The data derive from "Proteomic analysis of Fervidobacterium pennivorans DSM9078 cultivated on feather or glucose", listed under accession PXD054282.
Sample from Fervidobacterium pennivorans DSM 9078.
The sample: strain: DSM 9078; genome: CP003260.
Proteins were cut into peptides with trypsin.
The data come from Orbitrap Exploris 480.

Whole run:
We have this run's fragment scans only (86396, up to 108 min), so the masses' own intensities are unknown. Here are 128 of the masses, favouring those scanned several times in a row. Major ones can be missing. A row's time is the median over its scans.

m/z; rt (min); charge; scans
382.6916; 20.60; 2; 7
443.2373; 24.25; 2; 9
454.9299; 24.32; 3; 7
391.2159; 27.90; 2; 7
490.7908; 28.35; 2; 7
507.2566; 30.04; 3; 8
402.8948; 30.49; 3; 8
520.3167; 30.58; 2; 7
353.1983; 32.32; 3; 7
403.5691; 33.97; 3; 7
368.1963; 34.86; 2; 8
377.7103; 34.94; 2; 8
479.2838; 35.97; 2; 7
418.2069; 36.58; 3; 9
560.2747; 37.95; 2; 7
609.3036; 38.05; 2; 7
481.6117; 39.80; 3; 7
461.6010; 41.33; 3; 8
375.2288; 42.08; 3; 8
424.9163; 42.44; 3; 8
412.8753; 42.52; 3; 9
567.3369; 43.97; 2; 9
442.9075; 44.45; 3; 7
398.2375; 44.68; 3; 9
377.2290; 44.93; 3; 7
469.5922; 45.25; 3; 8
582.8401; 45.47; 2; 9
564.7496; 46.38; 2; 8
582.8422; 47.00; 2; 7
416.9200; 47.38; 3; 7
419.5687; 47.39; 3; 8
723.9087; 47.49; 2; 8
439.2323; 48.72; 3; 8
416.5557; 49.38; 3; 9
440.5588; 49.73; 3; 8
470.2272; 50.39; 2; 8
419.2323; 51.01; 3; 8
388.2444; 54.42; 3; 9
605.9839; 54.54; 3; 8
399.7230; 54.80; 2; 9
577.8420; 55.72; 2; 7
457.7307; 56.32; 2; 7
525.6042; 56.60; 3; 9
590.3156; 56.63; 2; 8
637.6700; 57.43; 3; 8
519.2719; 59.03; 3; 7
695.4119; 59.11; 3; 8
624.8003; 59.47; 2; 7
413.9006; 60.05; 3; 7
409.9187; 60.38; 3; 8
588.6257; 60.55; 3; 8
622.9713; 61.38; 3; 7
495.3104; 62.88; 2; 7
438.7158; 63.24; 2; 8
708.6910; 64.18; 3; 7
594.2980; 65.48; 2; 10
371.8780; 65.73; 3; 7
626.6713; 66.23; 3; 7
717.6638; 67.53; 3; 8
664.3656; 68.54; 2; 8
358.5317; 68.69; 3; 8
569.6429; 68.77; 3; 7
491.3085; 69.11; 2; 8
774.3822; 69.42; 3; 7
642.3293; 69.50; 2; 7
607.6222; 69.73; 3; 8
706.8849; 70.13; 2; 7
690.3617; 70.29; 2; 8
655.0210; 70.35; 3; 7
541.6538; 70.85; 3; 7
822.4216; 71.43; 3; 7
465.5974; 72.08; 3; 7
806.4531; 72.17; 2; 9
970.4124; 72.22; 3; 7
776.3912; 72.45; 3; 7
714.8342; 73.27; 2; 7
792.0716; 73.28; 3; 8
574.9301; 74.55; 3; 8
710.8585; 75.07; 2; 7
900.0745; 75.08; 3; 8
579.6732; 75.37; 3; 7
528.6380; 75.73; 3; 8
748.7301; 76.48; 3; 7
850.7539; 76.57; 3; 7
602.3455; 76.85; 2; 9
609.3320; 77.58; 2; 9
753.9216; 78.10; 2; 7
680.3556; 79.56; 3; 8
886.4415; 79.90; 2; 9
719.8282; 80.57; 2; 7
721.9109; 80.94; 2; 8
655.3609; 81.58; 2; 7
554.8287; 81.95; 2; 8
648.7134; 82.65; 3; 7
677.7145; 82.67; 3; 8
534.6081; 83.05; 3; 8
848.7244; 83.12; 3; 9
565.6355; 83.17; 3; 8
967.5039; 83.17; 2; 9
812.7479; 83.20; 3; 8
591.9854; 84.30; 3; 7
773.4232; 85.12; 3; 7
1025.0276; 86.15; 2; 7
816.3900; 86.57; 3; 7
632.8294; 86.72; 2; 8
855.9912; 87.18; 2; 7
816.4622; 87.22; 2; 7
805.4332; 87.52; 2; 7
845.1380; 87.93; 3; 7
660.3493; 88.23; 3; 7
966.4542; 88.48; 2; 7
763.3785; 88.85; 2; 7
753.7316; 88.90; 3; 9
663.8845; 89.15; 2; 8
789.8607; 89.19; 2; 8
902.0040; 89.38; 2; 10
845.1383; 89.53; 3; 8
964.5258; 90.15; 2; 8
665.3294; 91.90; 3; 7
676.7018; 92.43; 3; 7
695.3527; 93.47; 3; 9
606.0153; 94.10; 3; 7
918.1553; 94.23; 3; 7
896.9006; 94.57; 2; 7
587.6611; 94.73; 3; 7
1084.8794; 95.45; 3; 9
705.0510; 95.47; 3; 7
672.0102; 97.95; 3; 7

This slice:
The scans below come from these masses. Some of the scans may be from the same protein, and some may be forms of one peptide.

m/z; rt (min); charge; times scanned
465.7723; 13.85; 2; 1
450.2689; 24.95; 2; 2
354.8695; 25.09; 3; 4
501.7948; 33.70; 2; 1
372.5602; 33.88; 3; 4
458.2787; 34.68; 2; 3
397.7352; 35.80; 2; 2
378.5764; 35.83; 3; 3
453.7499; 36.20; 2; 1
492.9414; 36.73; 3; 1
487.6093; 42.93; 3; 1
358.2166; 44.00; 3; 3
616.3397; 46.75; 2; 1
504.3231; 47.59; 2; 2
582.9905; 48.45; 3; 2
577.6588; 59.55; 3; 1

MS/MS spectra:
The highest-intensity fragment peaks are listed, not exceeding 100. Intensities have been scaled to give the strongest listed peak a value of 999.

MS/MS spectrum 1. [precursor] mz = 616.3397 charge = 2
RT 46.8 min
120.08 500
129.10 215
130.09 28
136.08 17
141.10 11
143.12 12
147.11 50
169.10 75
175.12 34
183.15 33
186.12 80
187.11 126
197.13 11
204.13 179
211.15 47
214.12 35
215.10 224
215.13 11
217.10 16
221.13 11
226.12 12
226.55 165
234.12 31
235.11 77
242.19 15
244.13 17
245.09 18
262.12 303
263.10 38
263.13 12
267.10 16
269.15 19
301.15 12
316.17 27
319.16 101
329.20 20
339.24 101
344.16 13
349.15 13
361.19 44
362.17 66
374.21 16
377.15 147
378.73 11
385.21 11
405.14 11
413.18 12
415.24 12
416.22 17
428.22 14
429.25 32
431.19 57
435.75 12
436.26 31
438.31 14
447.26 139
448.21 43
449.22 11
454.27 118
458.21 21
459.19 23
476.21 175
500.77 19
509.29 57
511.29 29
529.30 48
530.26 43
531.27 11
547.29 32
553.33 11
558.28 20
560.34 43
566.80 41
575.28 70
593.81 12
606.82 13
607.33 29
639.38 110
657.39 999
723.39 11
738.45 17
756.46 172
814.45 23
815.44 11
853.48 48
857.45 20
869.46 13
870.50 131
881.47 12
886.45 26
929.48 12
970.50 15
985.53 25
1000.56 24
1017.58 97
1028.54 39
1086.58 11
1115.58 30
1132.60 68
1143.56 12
Annotated peaks: imm. F = 120.08, y_1-H2O = 129.10, y_1-NH3 = 130.09, y_1 = 147.11, internal-PL-CO = 183.15, y_2-H2O = 186.12, a_2 = 187.11, internal-VP = 197.13, y_2 = 204.13, internal-PL = 211.15, internal-NV = 214.12, b_2 = 215.10, internal-FN-CO = 234.12, internal-DF-CO = 235.11, internal-LK = 242.19, internal-KD = 244.13, internal-FN = 262.12, internal-DF = 263.10, y_3-H2O = 301.15, y_3 = 319.16, y_6++ = 329.20, internal-PLK = 339.24, b_3-H2O = 344.16, internal-FNV = 361.19, b_3 = 362.17, internal-DFN = 377.15, y_7++ = 378.73, y_4-H2O = 429.25, y_8++ = 435.75, internal-VPLK = 438.31, y_4 = 447.26, internal-PLKD = 454.27, b_4-H2O = 458.21, b_4-NH3 = 459.19, b_4 = 476.21, y_9-NH3++ = 500.77, y_9++ = 509.29, internal-PLKDG = 511.29, a_5 = 547.29, y_5 = 560.34, y_10++ = 566.80, b_5 = 575.28, parent-H2O++ = 607.33, y_6-H2O = 639.38, y_6 = 657.39, y_7-H2O = 738.45, y_7 = 756.46, y_8-NH3 = 853.48, y_8 = 870.50, y_9 = 1017.58, b_9 = 1028.54, y_10-NH3 = 1115.58, y_10 = 1132.60
Top candidate: VDFNVPLKDGK (0.99)
From: Phosphoglycerate kinase (pgk, H9UA74)

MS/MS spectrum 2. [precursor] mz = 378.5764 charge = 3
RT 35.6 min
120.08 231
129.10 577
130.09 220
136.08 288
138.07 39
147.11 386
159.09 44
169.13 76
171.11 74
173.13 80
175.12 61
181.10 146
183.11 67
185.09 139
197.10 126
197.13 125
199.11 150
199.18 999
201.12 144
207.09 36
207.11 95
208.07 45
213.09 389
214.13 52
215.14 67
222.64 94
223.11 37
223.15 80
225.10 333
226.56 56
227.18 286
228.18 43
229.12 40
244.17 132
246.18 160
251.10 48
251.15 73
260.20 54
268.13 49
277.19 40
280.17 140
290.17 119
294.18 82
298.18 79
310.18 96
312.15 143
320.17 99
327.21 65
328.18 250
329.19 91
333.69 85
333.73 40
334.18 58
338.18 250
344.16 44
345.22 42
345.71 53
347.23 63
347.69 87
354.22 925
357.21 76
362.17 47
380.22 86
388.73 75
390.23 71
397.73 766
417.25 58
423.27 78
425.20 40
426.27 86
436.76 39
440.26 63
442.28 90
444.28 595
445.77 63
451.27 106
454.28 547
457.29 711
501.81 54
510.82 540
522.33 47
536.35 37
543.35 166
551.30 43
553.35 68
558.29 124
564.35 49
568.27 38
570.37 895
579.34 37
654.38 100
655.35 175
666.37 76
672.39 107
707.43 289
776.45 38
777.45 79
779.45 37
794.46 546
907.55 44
Annotated peaks: y_1-H2O = 129.10, y_1-NH3 = 130.09, y_1 = 147.11, internal-LG = 171.11, internal-LS-CO = 173.13, internal-LS-H2O = 183.11, internal-SH-CO = 197.10, a_2 = 199.18, internal-LS = 201.12, internal-SH-H2O = 207.09, internal-GR = 214.13, internal-HL-CO = 223.15, internal-SH = 225.10, b_2 = 227.18, y_2 = 244.17, internal-HL = 251.15, internal-LGR = 327.21, internal-LSH = 338.18, y_6-NH3++ = 345.71, y_6++ = 354.22, y_7-H2O++ = 388.73, y_7++ = 397.73, y_4-NH3 = 440.26, internal-LLSH = 451.27, y_8++ = 454.28, y_4 = 457.29, y_9-H2O++ = 501.81, y_9++ = 510.82, a_5 = 536.35, y_5-NH3 = 553.35, b_5 = 564.35, y_5 = 570.37, y_6 = 707.43, y_7-H2O = 776.45, y_7 = 794.46, y_8 = 907.55
Top candidate: ILLSHLGRPK (0.99)
From: Phosphoglycerate kinase (pgk, H9UA74)

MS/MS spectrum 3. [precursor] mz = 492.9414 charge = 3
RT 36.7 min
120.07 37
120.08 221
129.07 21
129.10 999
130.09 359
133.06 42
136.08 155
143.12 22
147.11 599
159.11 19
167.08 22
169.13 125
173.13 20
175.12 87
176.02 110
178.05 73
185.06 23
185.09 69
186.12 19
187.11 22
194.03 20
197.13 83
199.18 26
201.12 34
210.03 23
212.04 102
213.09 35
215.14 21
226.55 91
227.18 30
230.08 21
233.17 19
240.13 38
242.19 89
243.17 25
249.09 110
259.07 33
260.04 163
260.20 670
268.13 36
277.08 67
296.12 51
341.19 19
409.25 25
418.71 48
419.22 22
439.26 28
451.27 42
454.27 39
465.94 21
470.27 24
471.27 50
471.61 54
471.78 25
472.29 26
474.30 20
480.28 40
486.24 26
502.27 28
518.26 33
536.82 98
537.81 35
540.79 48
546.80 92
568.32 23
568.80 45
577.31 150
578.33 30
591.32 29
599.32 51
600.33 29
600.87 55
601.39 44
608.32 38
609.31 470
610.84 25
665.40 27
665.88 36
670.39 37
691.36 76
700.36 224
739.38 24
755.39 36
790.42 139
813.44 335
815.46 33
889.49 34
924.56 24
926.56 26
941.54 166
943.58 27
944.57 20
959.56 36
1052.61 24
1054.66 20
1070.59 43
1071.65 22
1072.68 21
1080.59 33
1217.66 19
Annotated peaks: y_1-H2O = 129.10, y_1-NH3 = 130.09, y_1 = 147.11, b_2-CH4SO = 213.09, y_2-H2O = 242.19, y_2-NH3 = 243.17, a_2 = 249.09, b_2-H2O = 259.07, y_2 = 260.20, b_2 = 277.08, b_4-CH4SO = 454.27, y_8-H2O++ = 471.27, parent-CH4SO+++ = 471.61, y_8++ = 480.28, b_4 = 518.26, y_9++ = 536.82, y_10++ = 600.87, b_10++ = 609.31, y_8-H2O = 941.54, y_8 = 959.56
Top candidate: M[+15.9949]EKLTIRDVDLK (0.99)
From: Phosphoglycerate kinase (pgk, H9UA74)

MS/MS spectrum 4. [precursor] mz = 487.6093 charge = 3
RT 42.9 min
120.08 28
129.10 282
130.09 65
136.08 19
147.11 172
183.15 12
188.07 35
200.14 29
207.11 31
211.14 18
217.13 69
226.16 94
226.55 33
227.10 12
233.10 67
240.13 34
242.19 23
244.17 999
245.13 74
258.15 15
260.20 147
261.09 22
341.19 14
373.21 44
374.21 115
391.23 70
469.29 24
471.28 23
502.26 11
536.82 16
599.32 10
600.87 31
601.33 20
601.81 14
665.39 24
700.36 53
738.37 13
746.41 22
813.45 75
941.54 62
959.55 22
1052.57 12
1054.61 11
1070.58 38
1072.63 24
Relative to scan 3, this peptide measures about 16.00 Da lighter. Recurring here: that scan's y_1, y_2, y_8, y_9++ and y_10++. Shifted by that mass: scan 3's b_2 to 261.09, b_4 to 502.26.
Annotated peaks: y_1-H2O = 129.10, y_1-NH3 = 130.09, y_1 = 147.11, a_2 = 233.10, y_2-H2O = 242.19, y_2 = 260.20, b_2 = 261.09, y_6++ = 373.21, y_8-H2O++ = 471.28, b_4 = 502.26, y_9++ = 536.82, y_10++ = 600.87, y_11++ = 665.39, y_8-H2O = 941.54, y_8 = 959.55, y_9-H2O = 1054.61, y_9 = 1072.63
Top candidate: MEKLTIRDVDLK (0.99)
From: Phosphoglycerate kinase (pgk, H9UA74)

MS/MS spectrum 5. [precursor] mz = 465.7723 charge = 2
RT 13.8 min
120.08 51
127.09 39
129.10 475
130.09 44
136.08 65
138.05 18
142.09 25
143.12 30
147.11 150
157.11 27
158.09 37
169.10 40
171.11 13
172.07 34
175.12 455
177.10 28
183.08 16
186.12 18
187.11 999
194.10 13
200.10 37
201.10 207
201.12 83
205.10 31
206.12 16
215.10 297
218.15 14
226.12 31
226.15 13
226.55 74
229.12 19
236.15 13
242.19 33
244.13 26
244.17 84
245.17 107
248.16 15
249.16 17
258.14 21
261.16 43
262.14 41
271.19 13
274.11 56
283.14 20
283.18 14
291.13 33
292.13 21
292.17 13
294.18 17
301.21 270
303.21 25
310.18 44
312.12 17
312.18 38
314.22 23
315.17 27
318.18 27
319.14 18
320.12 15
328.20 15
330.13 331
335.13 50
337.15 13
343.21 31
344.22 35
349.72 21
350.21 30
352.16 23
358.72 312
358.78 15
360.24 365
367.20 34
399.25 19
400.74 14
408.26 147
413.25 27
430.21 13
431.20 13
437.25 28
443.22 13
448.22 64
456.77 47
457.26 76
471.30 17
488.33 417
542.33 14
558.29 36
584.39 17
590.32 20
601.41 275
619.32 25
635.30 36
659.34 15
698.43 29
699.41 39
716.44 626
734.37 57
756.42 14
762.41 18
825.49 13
Annotated peaks: y_1-H2O = 157.11, y_1-NH3 = 158.09, y_1 = 175.12, internal-KG = 186.12, a_2 = 187.11, internal-DL-CO = 201.12, b_2 = 215.10, internal-DL = 229.12, y_4-NH3++ = 236.15, internal-LK = 242.19, y_5++ = 301.21, y_2 = 303.21, b_3-H2O = 312.12, internal-KGK = 314.22, b_3 = 330.13, y_3-NH3 = 343.21, y_6-H2O++ = 349.72, y_6-NH3++ = 350.21, y_6++ = 358.72, y_3 = 360.24, y_7-H2O++ = 399.25, y_7++ = 408.26, b_4 = 443.22, parent-NH3++ = 457.26, y_4-NH3 = 471.30, y_4 = 488.33, y_5-NH3 = 584.39, y_5 = 601.41, y_6-H2O = 698.43, y_6-NH3 = 699.41, y_6 = 716.44, b_7 = 756.42
Top candidate: DVDLKGKR (0.99)
From: Phosphoglycerate kinase (pgk, H9UA74)

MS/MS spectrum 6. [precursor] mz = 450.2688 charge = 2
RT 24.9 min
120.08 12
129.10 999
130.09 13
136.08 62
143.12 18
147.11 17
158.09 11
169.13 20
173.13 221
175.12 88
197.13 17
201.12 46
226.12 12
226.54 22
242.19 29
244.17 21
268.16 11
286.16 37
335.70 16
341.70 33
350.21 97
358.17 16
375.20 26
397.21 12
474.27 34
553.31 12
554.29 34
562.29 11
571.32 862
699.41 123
Annotated peaks: y_1-NH3 = 158.09, internal-PV-CO = 169.13, a_2 = 173.13, y_1 = 175.12, internal-PV = 197.13, b_2 = 201.12, internal-LK = 242.19, internal-PVA = 268.16, y_5++ = 286.16, y_6-NH3++ = 341.70, y_6++ = 350.21, y_3-NH3 = 358.17, y_3 = 375.20, internal-PVAE = 397.21, y_4 = 474.27, y_5-H2O = 553.31, y_5-NH3 = 554.29, y_5 = 571.32, y_6 = 699.41
Top candidate: SLKPVAER (0.99)
From: Phosphoglycerate kinase (pgk, H9UA74)

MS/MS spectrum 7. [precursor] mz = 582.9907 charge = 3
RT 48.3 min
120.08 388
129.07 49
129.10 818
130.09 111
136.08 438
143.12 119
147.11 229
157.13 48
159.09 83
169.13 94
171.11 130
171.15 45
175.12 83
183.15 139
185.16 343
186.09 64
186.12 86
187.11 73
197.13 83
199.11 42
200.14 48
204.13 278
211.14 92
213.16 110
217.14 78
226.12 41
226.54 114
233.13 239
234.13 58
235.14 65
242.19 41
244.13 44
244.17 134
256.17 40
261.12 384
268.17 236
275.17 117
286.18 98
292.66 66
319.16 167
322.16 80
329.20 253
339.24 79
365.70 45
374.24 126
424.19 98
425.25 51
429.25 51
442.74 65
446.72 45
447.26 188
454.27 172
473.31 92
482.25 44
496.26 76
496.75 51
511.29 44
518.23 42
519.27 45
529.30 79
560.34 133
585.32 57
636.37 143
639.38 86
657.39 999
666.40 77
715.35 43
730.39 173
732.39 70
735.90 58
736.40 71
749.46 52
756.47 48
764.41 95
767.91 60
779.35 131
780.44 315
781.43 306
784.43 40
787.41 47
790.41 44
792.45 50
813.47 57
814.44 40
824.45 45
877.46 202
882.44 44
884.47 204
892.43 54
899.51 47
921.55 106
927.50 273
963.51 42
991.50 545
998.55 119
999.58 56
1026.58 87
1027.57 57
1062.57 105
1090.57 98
Against scan 1, the neutral mass is about 515.29 Da heavier. Recurring here: scan 1's y_1, y_2, y_3, y_4, y_5, y_6 and y_6++. Shifted by that mass, divided by the ion's charge: that scan's b_2 to 730.39 (b_6 here), b_3 to 877.46 (b_7 here), b_4 to 991.50 (b_8 here), b_5 to 1090.57 (b_9 here), y_10++ to 824.45 (y_14++ here).
Annotated peaks: imm. F = 120.08, y_1-H2O = 129.10, y_1-NH3 = 130.09, y_1 = 147.11, a_2 = 185.16, y_2-H2O = 186.12, y_2-NH3 = 187.11, y_2 = 204.13, b_2 = 213.16, y_3 = 319.16, y_6++ = 329.20, internal-PLK = 339.24, b_6++ = 365.70, y_4-H2O = 429.25, y_4 = 447.26, internal-PLKD = 454.27, b_8++ = 496.26, internal-PLKDG = 511.29, y_5 = 560.34, b_10-H2O++ = 585.32, y_6-H2O = 639.38, y_6 = 657.39, b_6-CH4SO = 666.40, b_6 = 730.39, y_13++ = 767.91, y_14-CH4SO++ = 792.45, b_7-CH4SO = 813.47, y_14++ = 824.45, b_7 = 877.46, b_8-CH4SO = 927.50, a_8 = 963.51, b_8 = 991.50, b_9-CH4SO = 1026.58, a_9 = 1062.57, b_9 = 1090.57
Top candidate: VIM[+15.9949]RVDFNVPLKDGK (0.99)
From: Phosphoglycerate kinase (pgk, H9UA74)

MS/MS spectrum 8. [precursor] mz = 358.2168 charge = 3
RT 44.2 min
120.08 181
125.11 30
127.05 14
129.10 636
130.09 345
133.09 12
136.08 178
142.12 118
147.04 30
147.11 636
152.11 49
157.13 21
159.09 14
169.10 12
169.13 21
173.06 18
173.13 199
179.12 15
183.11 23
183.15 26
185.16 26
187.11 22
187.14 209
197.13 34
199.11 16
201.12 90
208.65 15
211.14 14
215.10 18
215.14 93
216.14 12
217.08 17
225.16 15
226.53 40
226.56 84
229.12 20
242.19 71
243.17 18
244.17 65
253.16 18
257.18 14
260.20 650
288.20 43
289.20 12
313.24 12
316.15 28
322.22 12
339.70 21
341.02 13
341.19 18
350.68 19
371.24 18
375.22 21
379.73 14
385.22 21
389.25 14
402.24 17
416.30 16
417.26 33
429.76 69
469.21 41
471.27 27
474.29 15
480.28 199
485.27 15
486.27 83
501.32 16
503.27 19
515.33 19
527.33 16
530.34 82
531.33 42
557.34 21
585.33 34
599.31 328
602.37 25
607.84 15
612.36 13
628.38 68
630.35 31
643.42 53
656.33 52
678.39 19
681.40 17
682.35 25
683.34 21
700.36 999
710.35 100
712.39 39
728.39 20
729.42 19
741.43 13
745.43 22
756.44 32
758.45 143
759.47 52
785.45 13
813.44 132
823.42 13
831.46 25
Compared with scan 3, the neutral mass is about 404.17 Da lighter. Shared peaks include that scan's y_1, y_2 and y_8++.
Annotated peaks: y_1-H2O = 129.10, y_1-NH3 = 130.09, y_1 = 147.11, a_2 = 187.14, b_2-H2O = 197.13, b_2 = 215.14, y_2-H2O = 242.19, y_2-NH3 = 243.17, y_2 = 260.20, internal-TIR = 371.24, y_3 = 375.22, internal-IRD = 385.22, y_7++ = 429.76, y_4 = 474.29, y_8++ = 480.28, y_6-NH3 = 728.39, y_6 = 745.43, a_7 = 785.45, b_7 = 813.44
Top candidate: LTIRDVDLK (0.99)
From: Phosphoglycerate kinase (pgk, H9UA74)

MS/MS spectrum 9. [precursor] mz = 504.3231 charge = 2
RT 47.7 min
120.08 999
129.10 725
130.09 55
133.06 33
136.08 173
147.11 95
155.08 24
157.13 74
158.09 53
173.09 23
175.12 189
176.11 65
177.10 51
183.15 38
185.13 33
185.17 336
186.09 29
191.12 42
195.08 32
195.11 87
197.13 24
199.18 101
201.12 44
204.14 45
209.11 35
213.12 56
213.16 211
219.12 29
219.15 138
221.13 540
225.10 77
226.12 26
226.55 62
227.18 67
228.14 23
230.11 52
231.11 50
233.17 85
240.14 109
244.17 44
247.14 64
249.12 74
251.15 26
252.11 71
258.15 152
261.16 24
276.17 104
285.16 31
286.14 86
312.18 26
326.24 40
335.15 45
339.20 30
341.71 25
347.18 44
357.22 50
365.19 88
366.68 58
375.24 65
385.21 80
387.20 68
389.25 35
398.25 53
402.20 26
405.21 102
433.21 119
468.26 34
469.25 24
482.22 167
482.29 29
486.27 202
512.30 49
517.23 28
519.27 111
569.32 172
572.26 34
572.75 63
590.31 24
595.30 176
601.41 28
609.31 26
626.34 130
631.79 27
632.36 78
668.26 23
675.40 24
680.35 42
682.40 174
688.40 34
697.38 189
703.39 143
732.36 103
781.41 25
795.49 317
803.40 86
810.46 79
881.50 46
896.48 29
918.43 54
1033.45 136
Annotated peaks: y_1-NH3 = 158.09, y_1 = 175.12, a_2 = 185.17, b_2 = 213.16, y_5++ = 285.16, b_3 = 326.24, y_6++ = 341.71, y_7++ = 398.25, y_4 = 482.29, y_5 = 569.32, y_6 = 682.40, y_7 = 795.49
Top candidate: VILLSHLGR (0.95)
From: Phosphoglycerate kinase (pgk, H9UA74)

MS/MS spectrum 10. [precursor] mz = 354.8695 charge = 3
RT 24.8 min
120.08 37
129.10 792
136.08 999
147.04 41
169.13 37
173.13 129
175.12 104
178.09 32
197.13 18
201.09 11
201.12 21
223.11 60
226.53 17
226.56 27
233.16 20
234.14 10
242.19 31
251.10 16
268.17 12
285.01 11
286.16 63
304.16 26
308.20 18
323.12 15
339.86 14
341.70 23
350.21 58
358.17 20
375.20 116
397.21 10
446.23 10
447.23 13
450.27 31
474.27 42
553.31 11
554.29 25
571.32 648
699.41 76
Relative to scan 6, the neutral mass is about 163.06 Da heavier. The peaks in common include that scan's y_1, y_3, y_4, y_5, y_5++, y_6 and y_6++.
Annotated peaks: imm. Y = 136.08, internal-PV-CO = 169.13, internal-SL-CO = 173.13, y_1 = 175.12, internal-PV = 197.13, internal-AE = 201.09, internal-SL = 201.12, a_2 = 223.11, internal-LK = 242.19, b_2 = 251.10, internal-PVA = 268.17, y_5++ = 286.16, y_2 = 304.16, y_6-NH3++ = 341.70, y_6++ = 350.21, y_3-NH3 = 358.17, y_3 = 375.20, internal-PVAE = 397.21, y_8++ = 450.27, y_4 = 474.27, y_5-H2O = 553.31, y_5-NH3 = 554.29, y_5 = 571.32, y_6 = 699.41
Top candidate: YSLKPVAER (0.99)
From: Phosphoglycerate kinase (pgk, H9UA74)

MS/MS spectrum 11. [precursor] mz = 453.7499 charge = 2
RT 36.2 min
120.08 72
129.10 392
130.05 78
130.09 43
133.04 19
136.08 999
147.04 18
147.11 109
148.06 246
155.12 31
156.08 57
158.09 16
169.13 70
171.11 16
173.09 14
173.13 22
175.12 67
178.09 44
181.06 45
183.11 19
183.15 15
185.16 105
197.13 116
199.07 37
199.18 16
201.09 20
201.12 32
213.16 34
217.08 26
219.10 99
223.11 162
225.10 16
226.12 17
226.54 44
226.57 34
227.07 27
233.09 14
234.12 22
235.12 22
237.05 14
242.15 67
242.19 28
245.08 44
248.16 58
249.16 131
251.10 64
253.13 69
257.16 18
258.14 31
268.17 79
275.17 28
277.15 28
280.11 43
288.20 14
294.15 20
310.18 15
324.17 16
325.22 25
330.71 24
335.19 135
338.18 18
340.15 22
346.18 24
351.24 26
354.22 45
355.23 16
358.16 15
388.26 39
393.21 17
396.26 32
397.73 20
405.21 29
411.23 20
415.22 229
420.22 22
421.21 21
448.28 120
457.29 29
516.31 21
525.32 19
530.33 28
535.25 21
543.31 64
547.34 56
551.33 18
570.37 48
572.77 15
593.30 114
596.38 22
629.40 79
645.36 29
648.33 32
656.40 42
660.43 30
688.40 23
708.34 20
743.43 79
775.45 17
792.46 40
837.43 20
Relative to scan 10, the neutral mass is about 156.10 Da lighter. Recurring here: that scan's b_2. Shifted by that mass: that scan's y_2 to 148.06 (y_1 here), y_3 to 219.10 (y_2 here), y_5 to 415.22 (y_4 here), y_6 to 543.31 (y_5 here).
Annotated peaks: y_1-H2O = 130.05, imm. Y = 136.08, y_1 = 148.06, y_2-H2O = 201.09, y_2 = 219.10, a_2 = 223.11, b_2-H2O = 233.09, b_2 = 251.10, internal-PVA = 268.17, internal-KPV = 325.22, b_3-H2O = 346.18, internal-KPVA = 396.26, y_4 = 415.22, y_5 = 543.31, y_6 = 656.40, b_6 = 688.40, y_7 = 743.43
Top candidate: YSLKPVAE (0.99)
From: Phosphoglycerate kinase (pgk, H9UA74)

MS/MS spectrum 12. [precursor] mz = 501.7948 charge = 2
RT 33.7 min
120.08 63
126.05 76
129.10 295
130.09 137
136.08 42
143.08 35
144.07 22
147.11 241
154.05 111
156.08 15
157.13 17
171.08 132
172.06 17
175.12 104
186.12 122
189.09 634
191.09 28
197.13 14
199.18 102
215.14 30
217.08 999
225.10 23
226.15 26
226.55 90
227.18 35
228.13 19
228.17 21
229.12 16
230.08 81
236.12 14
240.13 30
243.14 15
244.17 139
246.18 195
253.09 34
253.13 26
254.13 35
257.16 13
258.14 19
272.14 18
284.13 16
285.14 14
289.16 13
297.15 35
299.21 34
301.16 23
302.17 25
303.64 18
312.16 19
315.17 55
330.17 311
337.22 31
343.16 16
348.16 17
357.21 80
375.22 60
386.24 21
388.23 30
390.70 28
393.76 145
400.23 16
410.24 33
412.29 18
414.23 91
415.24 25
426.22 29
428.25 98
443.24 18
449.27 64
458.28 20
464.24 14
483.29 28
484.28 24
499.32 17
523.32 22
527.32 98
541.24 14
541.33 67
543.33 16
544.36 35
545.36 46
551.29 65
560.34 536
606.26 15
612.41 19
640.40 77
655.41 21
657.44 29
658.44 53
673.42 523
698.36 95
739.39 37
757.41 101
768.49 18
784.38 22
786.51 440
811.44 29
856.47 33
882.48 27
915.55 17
Annotated peaks: y_1-H2O = 129.10, y_1-NH3 = 130.09, y_1 = 147.11, internal-GK = 186.12, a_2 = 189.09, internal-LL-CO = 199.18, internal-EL-CO = 215.14, b_2 = 217.08, internal-LL = 227.18, y_2-H2O = 228.17, internal-EV = 229.12, internal-KE-H2O = 240.13, internal-EL = 243.14, y_2 = 246.18, internal-KE = 258.14, internal-GKE-H2O = 297.15, internal-LGK = 299.21, a_3 = 302.17, b_3-H2O = 312.16, internal-GKE = 315.17, b_3 = 330.17, y_6++ = 337.22, y_3-H2O = 357.21, y_3 = 375.22, y_7++ = 393.76, internal-LLGK = 412.29, internal-GKEV = 414.23, internal-LGKE = 428.25, b_4 = 443.24, y_8-H2O++ = 449.27, y_8++ = 458.28, y_5 = 560.34, y_6-H2O = 655.41, y_6 = 673.42, b_7-H2O = 739.39, b_7 = 757.41, y_7-H2O = 768.49, y_7 = 786.51, y_8 = 915.55
Top candidate: SELLGKEVK (0.99)
From: Phosphoglycerate kinase (pgk, H9UA74)

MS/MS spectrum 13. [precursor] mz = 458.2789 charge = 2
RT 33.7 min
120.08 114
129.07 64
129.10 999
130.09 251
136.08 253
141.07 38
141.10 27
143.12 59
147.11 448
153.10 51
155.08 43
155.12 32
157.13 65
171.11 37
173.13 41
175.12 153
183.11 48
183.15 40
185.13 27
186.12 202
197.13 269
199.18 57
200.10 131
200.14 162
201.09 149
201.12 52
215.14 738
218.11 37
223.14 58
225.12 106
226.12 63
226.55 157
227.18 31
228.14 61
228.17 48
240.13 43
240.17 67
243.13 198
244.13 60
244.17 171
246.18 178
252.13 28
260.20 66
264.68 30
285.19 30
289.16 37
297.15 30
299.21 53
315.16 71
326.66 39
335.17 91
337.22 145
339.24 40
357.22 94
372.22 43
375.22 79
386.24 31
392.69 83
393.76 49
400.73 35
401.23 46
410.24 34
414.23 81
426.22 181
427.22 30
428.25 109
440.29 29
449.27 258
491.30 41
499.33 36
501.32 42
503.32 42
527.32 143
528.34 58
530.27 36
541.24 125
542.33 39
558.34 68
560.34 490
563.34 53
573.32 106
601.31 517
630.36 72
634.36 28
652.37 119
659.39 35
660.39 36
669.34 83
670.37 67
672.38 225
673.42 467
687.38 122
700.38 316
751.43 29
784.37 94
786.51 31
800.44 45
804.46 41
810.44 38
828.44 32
Compared with scan 12, the neutral mass is about 87.03 Da lighter. Shared peaks include scan 12's y_1, y_2, y_3, y_5, y_6, y_6++, y_7 and y_7++. Shifted by that mass: scan 12's b_3 to 243.13 (b_2 here).
Annotated peaks: y_1-H2O = 129.10, y_1-NH3 = 130.09, y_1 = 147.11, a_2 = 215.14, b_2-H2O = 225.12, y_2-H2O = 228.17, b_2 = 243.13, y_2 = 246.18, internal-GKE-H2O = 297.15, internal-LGK = 299.21, internal-GKE = 315.16, y_6++ = 337.22, y_3-H2O = 357.22, y_3 = 375.22, y_7++ = 393.76, internal-LGKE = 428.25, parent-H2O++ = 449.27, y_4 = 503.32, y_5-H2O = 542.33, y_5 = 560.34, b_6-H2O = 652.37, y_6 = 673.42, b_7-H2O = 751.43, y_7 = 786.51
Top candidate: ELLGKEVK (0.99)
From: Phosphoglycerate kinase (pgk, H9UA74)

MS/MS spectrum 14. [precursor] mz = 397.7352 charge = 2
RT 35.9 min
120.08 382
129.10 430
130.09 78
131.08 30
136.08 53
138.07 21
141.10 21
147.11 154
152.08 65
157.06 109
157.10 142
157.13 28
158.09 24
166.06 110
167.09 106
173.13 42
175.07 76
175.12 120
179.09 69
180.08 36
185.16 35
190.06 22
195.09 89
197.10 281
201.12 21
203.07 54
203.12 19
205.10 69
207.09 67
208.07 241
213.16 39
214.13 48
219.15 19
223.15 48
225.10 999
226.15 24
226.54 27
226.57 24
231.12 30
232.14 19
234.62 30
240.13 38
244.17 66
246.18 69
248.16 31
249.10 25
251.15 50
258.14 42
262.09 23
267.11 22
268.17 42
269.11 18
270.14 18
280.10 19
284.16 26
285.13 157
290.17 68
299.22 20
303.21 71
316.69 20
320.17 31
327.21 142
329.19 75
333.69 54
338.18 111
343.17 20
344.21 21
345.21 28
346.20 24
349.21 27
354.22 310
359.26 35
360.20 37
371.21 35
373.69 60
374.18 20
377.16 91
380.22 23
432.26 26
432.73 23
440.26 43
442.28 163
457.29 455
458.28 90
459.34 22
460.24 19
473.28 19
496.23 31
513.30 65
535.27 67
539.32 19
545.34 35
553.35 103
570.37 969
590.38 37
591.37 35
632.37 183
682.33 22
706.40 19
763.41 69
Compared with scan 2, the neutral mass is about 339.25 Da lighter. Recurring here: scan 2's y_1, y_2, y_4, y_5 and y_6++. Moved by the same mass: scan 2's b_5 to 225.10 (b_2 here).
Annotated peaks: y_1-H2O = 129.10, y_1-NH3 = 130.09, y_1 = 147.11, a_2 = 197.10, b_2-H2O = 207.09, internal-GR = 214.13, internal-HL-CO = 223.15, b_2 = 225.10, y_2-H2O = 226.15, y_2 = 244.17, internal-HL = 251.15, b_3-H2O = 320.17, internal-LGR = 327.21, b_3 = 338.18, y_6++ = 354.22, y_4-NH3 = 440.26, y_4 = 457.29, y_5-NH3 = 553.35, y_5 = 570.37
Top candidate: SHLGRPK (0.98)
From: Phosphoglycerate kinase (pgk, H9UA74)

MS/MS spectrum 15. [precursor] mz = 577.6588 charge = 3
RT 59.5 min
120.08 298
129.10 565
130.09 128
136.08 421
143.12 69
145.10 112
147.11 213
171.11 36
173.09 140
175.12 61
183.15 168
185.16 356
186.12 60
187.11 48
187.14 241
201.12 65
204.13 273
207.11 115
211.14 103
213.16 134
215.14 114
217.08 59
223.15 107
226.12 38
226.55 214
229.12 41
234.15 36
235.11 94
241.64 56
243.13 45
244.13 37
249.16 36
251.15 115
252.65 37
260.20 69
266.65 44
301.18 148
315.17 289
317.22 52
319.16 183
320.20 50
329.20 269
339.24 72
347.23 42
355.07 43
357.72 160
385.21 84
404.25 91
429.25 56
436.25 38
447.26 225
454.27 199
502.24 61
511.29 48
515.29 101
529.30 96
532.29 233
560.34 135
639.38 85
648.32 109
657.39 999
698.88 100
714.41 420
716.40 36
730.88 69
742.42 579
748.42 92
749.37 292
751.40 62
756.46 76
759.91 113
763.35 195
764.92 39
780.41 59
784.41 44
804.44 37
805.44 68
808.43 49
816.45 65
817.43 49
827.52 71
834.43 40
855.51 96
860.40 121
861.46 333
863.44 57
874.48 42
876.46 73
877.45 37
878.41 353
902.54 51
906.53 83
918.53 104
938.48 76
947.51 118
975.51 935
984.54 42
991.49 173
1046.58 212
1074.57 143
Against scan 7, this peptide measures about 16.00 Da lighter. Shared peaks include that scan's b_2, y_1, y_2, y_3, y_4, y_5, y_6 and y_6++. Shifted by that mass, divided by the ion's charge: scan 7's b_7 to 861.46, b_8 to 975.51, b_9 to 1074.57, y_13++ to 759.91, y_14++ to 816.45.
Annotated peaks: imm. F = 120.08, y_1-H2O = 129.10, y_1-NH3 = 130.09, y_1 = 147.11, a_2 = 185.16, y_2-H2O = 186.12, y_2-NH3 = 187.11, y_2 = 204.13, b_2 = 213.16, y_3 = 319.16, y_6-H2O++ = 320.20, y_6++ = 329.20, internal-PLK = 339.24, y_4-H2O = 429.25, y_4 = 447.26, internal-PLKD = 454.27, internal-MRVD = 502.24, internal-PLKDG = 511.29, y_5 = 560.34, y_6-H2O = 639.38, y_6 = 657.39, y_13-NH3++ = 751.40, y_7 = 756.46, y_13++ = 759.91, y_14++ = 816.45, b_7 = 861.46, a_8 = 947.51, b_8 = 975.51, a_9 = 1046.58, b_9 = 1074.57
Top candidate: VIMRVDFNVPLKDGK (0.99)
From: Phosphoglycerate kinase (pgk, H9UA74)

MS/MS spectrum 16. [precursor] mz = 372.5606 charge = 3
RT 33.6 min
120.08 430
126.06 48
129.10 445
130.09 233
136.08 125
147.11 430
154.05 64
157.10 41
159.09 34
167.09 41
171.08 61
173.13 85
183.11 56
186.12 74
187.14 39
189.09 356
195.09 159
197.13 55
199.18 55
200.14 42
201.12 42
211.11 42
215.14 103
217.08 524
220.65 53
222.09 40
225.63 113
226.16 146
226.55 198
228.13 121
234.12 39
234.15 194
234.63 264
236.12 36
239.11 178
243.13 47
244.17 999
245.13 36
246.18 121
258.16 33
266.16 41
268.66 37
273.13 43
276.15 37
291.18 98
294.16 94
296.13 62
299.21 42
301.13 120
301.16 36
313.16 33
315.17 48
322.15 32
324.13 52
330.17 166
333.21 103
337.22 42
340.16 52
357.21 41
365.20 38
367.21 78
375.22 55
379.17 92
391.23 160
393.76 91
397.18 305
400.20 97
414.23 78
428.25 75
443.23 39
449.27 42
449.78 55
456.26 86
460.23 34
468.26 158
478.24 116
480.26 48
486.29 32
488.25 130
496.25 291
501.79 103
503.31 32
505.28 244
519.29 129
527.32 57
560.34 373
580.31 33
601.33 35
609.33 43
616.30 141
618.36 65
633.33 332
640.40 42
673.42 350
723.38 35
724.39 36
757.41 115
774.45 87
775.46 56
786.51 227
Compared with scan 12, the neutral mass is about 113.08 Da heavier. Recurring here: that scan's y_1, y_2, y_3, y_5, y_6, y_6++, y_7 and y_7++. Shifted by that mass: scan 12's b_2 to 330.17 (b_3 here).
Annotated peaks: y_1-H2O = 129.10, y_1-NH3 = 130.09, y_1 = 147.11, a_2 = 173.13, b_2-H2O = 183.11, b_2 = 201.12, y_2 = 246.18, internal-LGK = 299.21, internal-GKE = 315.17, b_3 = 330.17, y_6++ = 337.22, y_3-H2O = 357.21, y_3 = 375.22, y_7++ = 393.76, internal-LGKE = 428.25, y_8-H2O++ = 449.27, y_4-NH3 = 486.29, y_9++ = 501.79, y_4 = 503.31, y_5 = 560.34, y_6 = 673.42, y_7 = 786.51
Top candidate: LSELLGKEVK (0.99)
From: Phosphoglycerate kinase (pgk, H9UA74)
Probable co-eluting peptide: TTHGVINFPK (3+, m/z 371.87): y_2 = 244.17, b_3 = 340.16, y_3 = 391.23, b_4 = 397.18, b_5 = 496.25, y_4 = 505.28, b_6 = 609.33, y_5 = 618.36, b_7 = 723.38, y_7 = 774.45

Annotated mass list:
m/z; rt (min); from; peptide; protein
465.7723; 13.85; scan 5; DVDLKGKR; pgk
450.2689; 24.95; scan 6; SLKPVAER; pgk
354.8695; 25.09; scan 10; YSLKPVAER; pgk
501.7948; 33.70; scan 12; SELLGKEVK; pgk
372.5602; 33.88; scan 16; LSELLGKEVK; pgk
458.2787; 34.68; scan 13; ELLGKEVK; pgk
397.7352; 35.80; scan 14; SHLGRPK; pgk
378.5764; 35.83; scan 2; ILLSHLGRPK; pgk
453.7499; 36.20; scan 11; YSLKPVAE; pgk
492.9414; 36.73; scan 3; M[+15.9949]EKLTIRDVDLK; pgk
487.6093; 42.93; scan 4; MEKLTIRDVDLK; pgk
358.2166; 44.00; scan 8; LTIRDVDLK; pgk
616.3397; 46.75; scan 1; VDFNVPLKDGK; pgk
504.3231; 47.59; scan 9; VILLSHLGR; pgk
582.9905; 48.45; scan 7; VIM[+15.9949]RVDFNVPLKDGK; pgk
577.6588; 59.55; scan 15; VIMRVDFNVPLKDGK; pgk

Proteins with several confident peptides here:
- Scans 1, 2, 3, 4, 5, 6, 7, 8, 9, 10, 11, 12, 13, 14, 15 and 16: 14 peptides of Phosphoglycerate kinase (pgk, H9UA74). These scans cover residues 1-30, 54-64 and 71-89 of its 399 residues.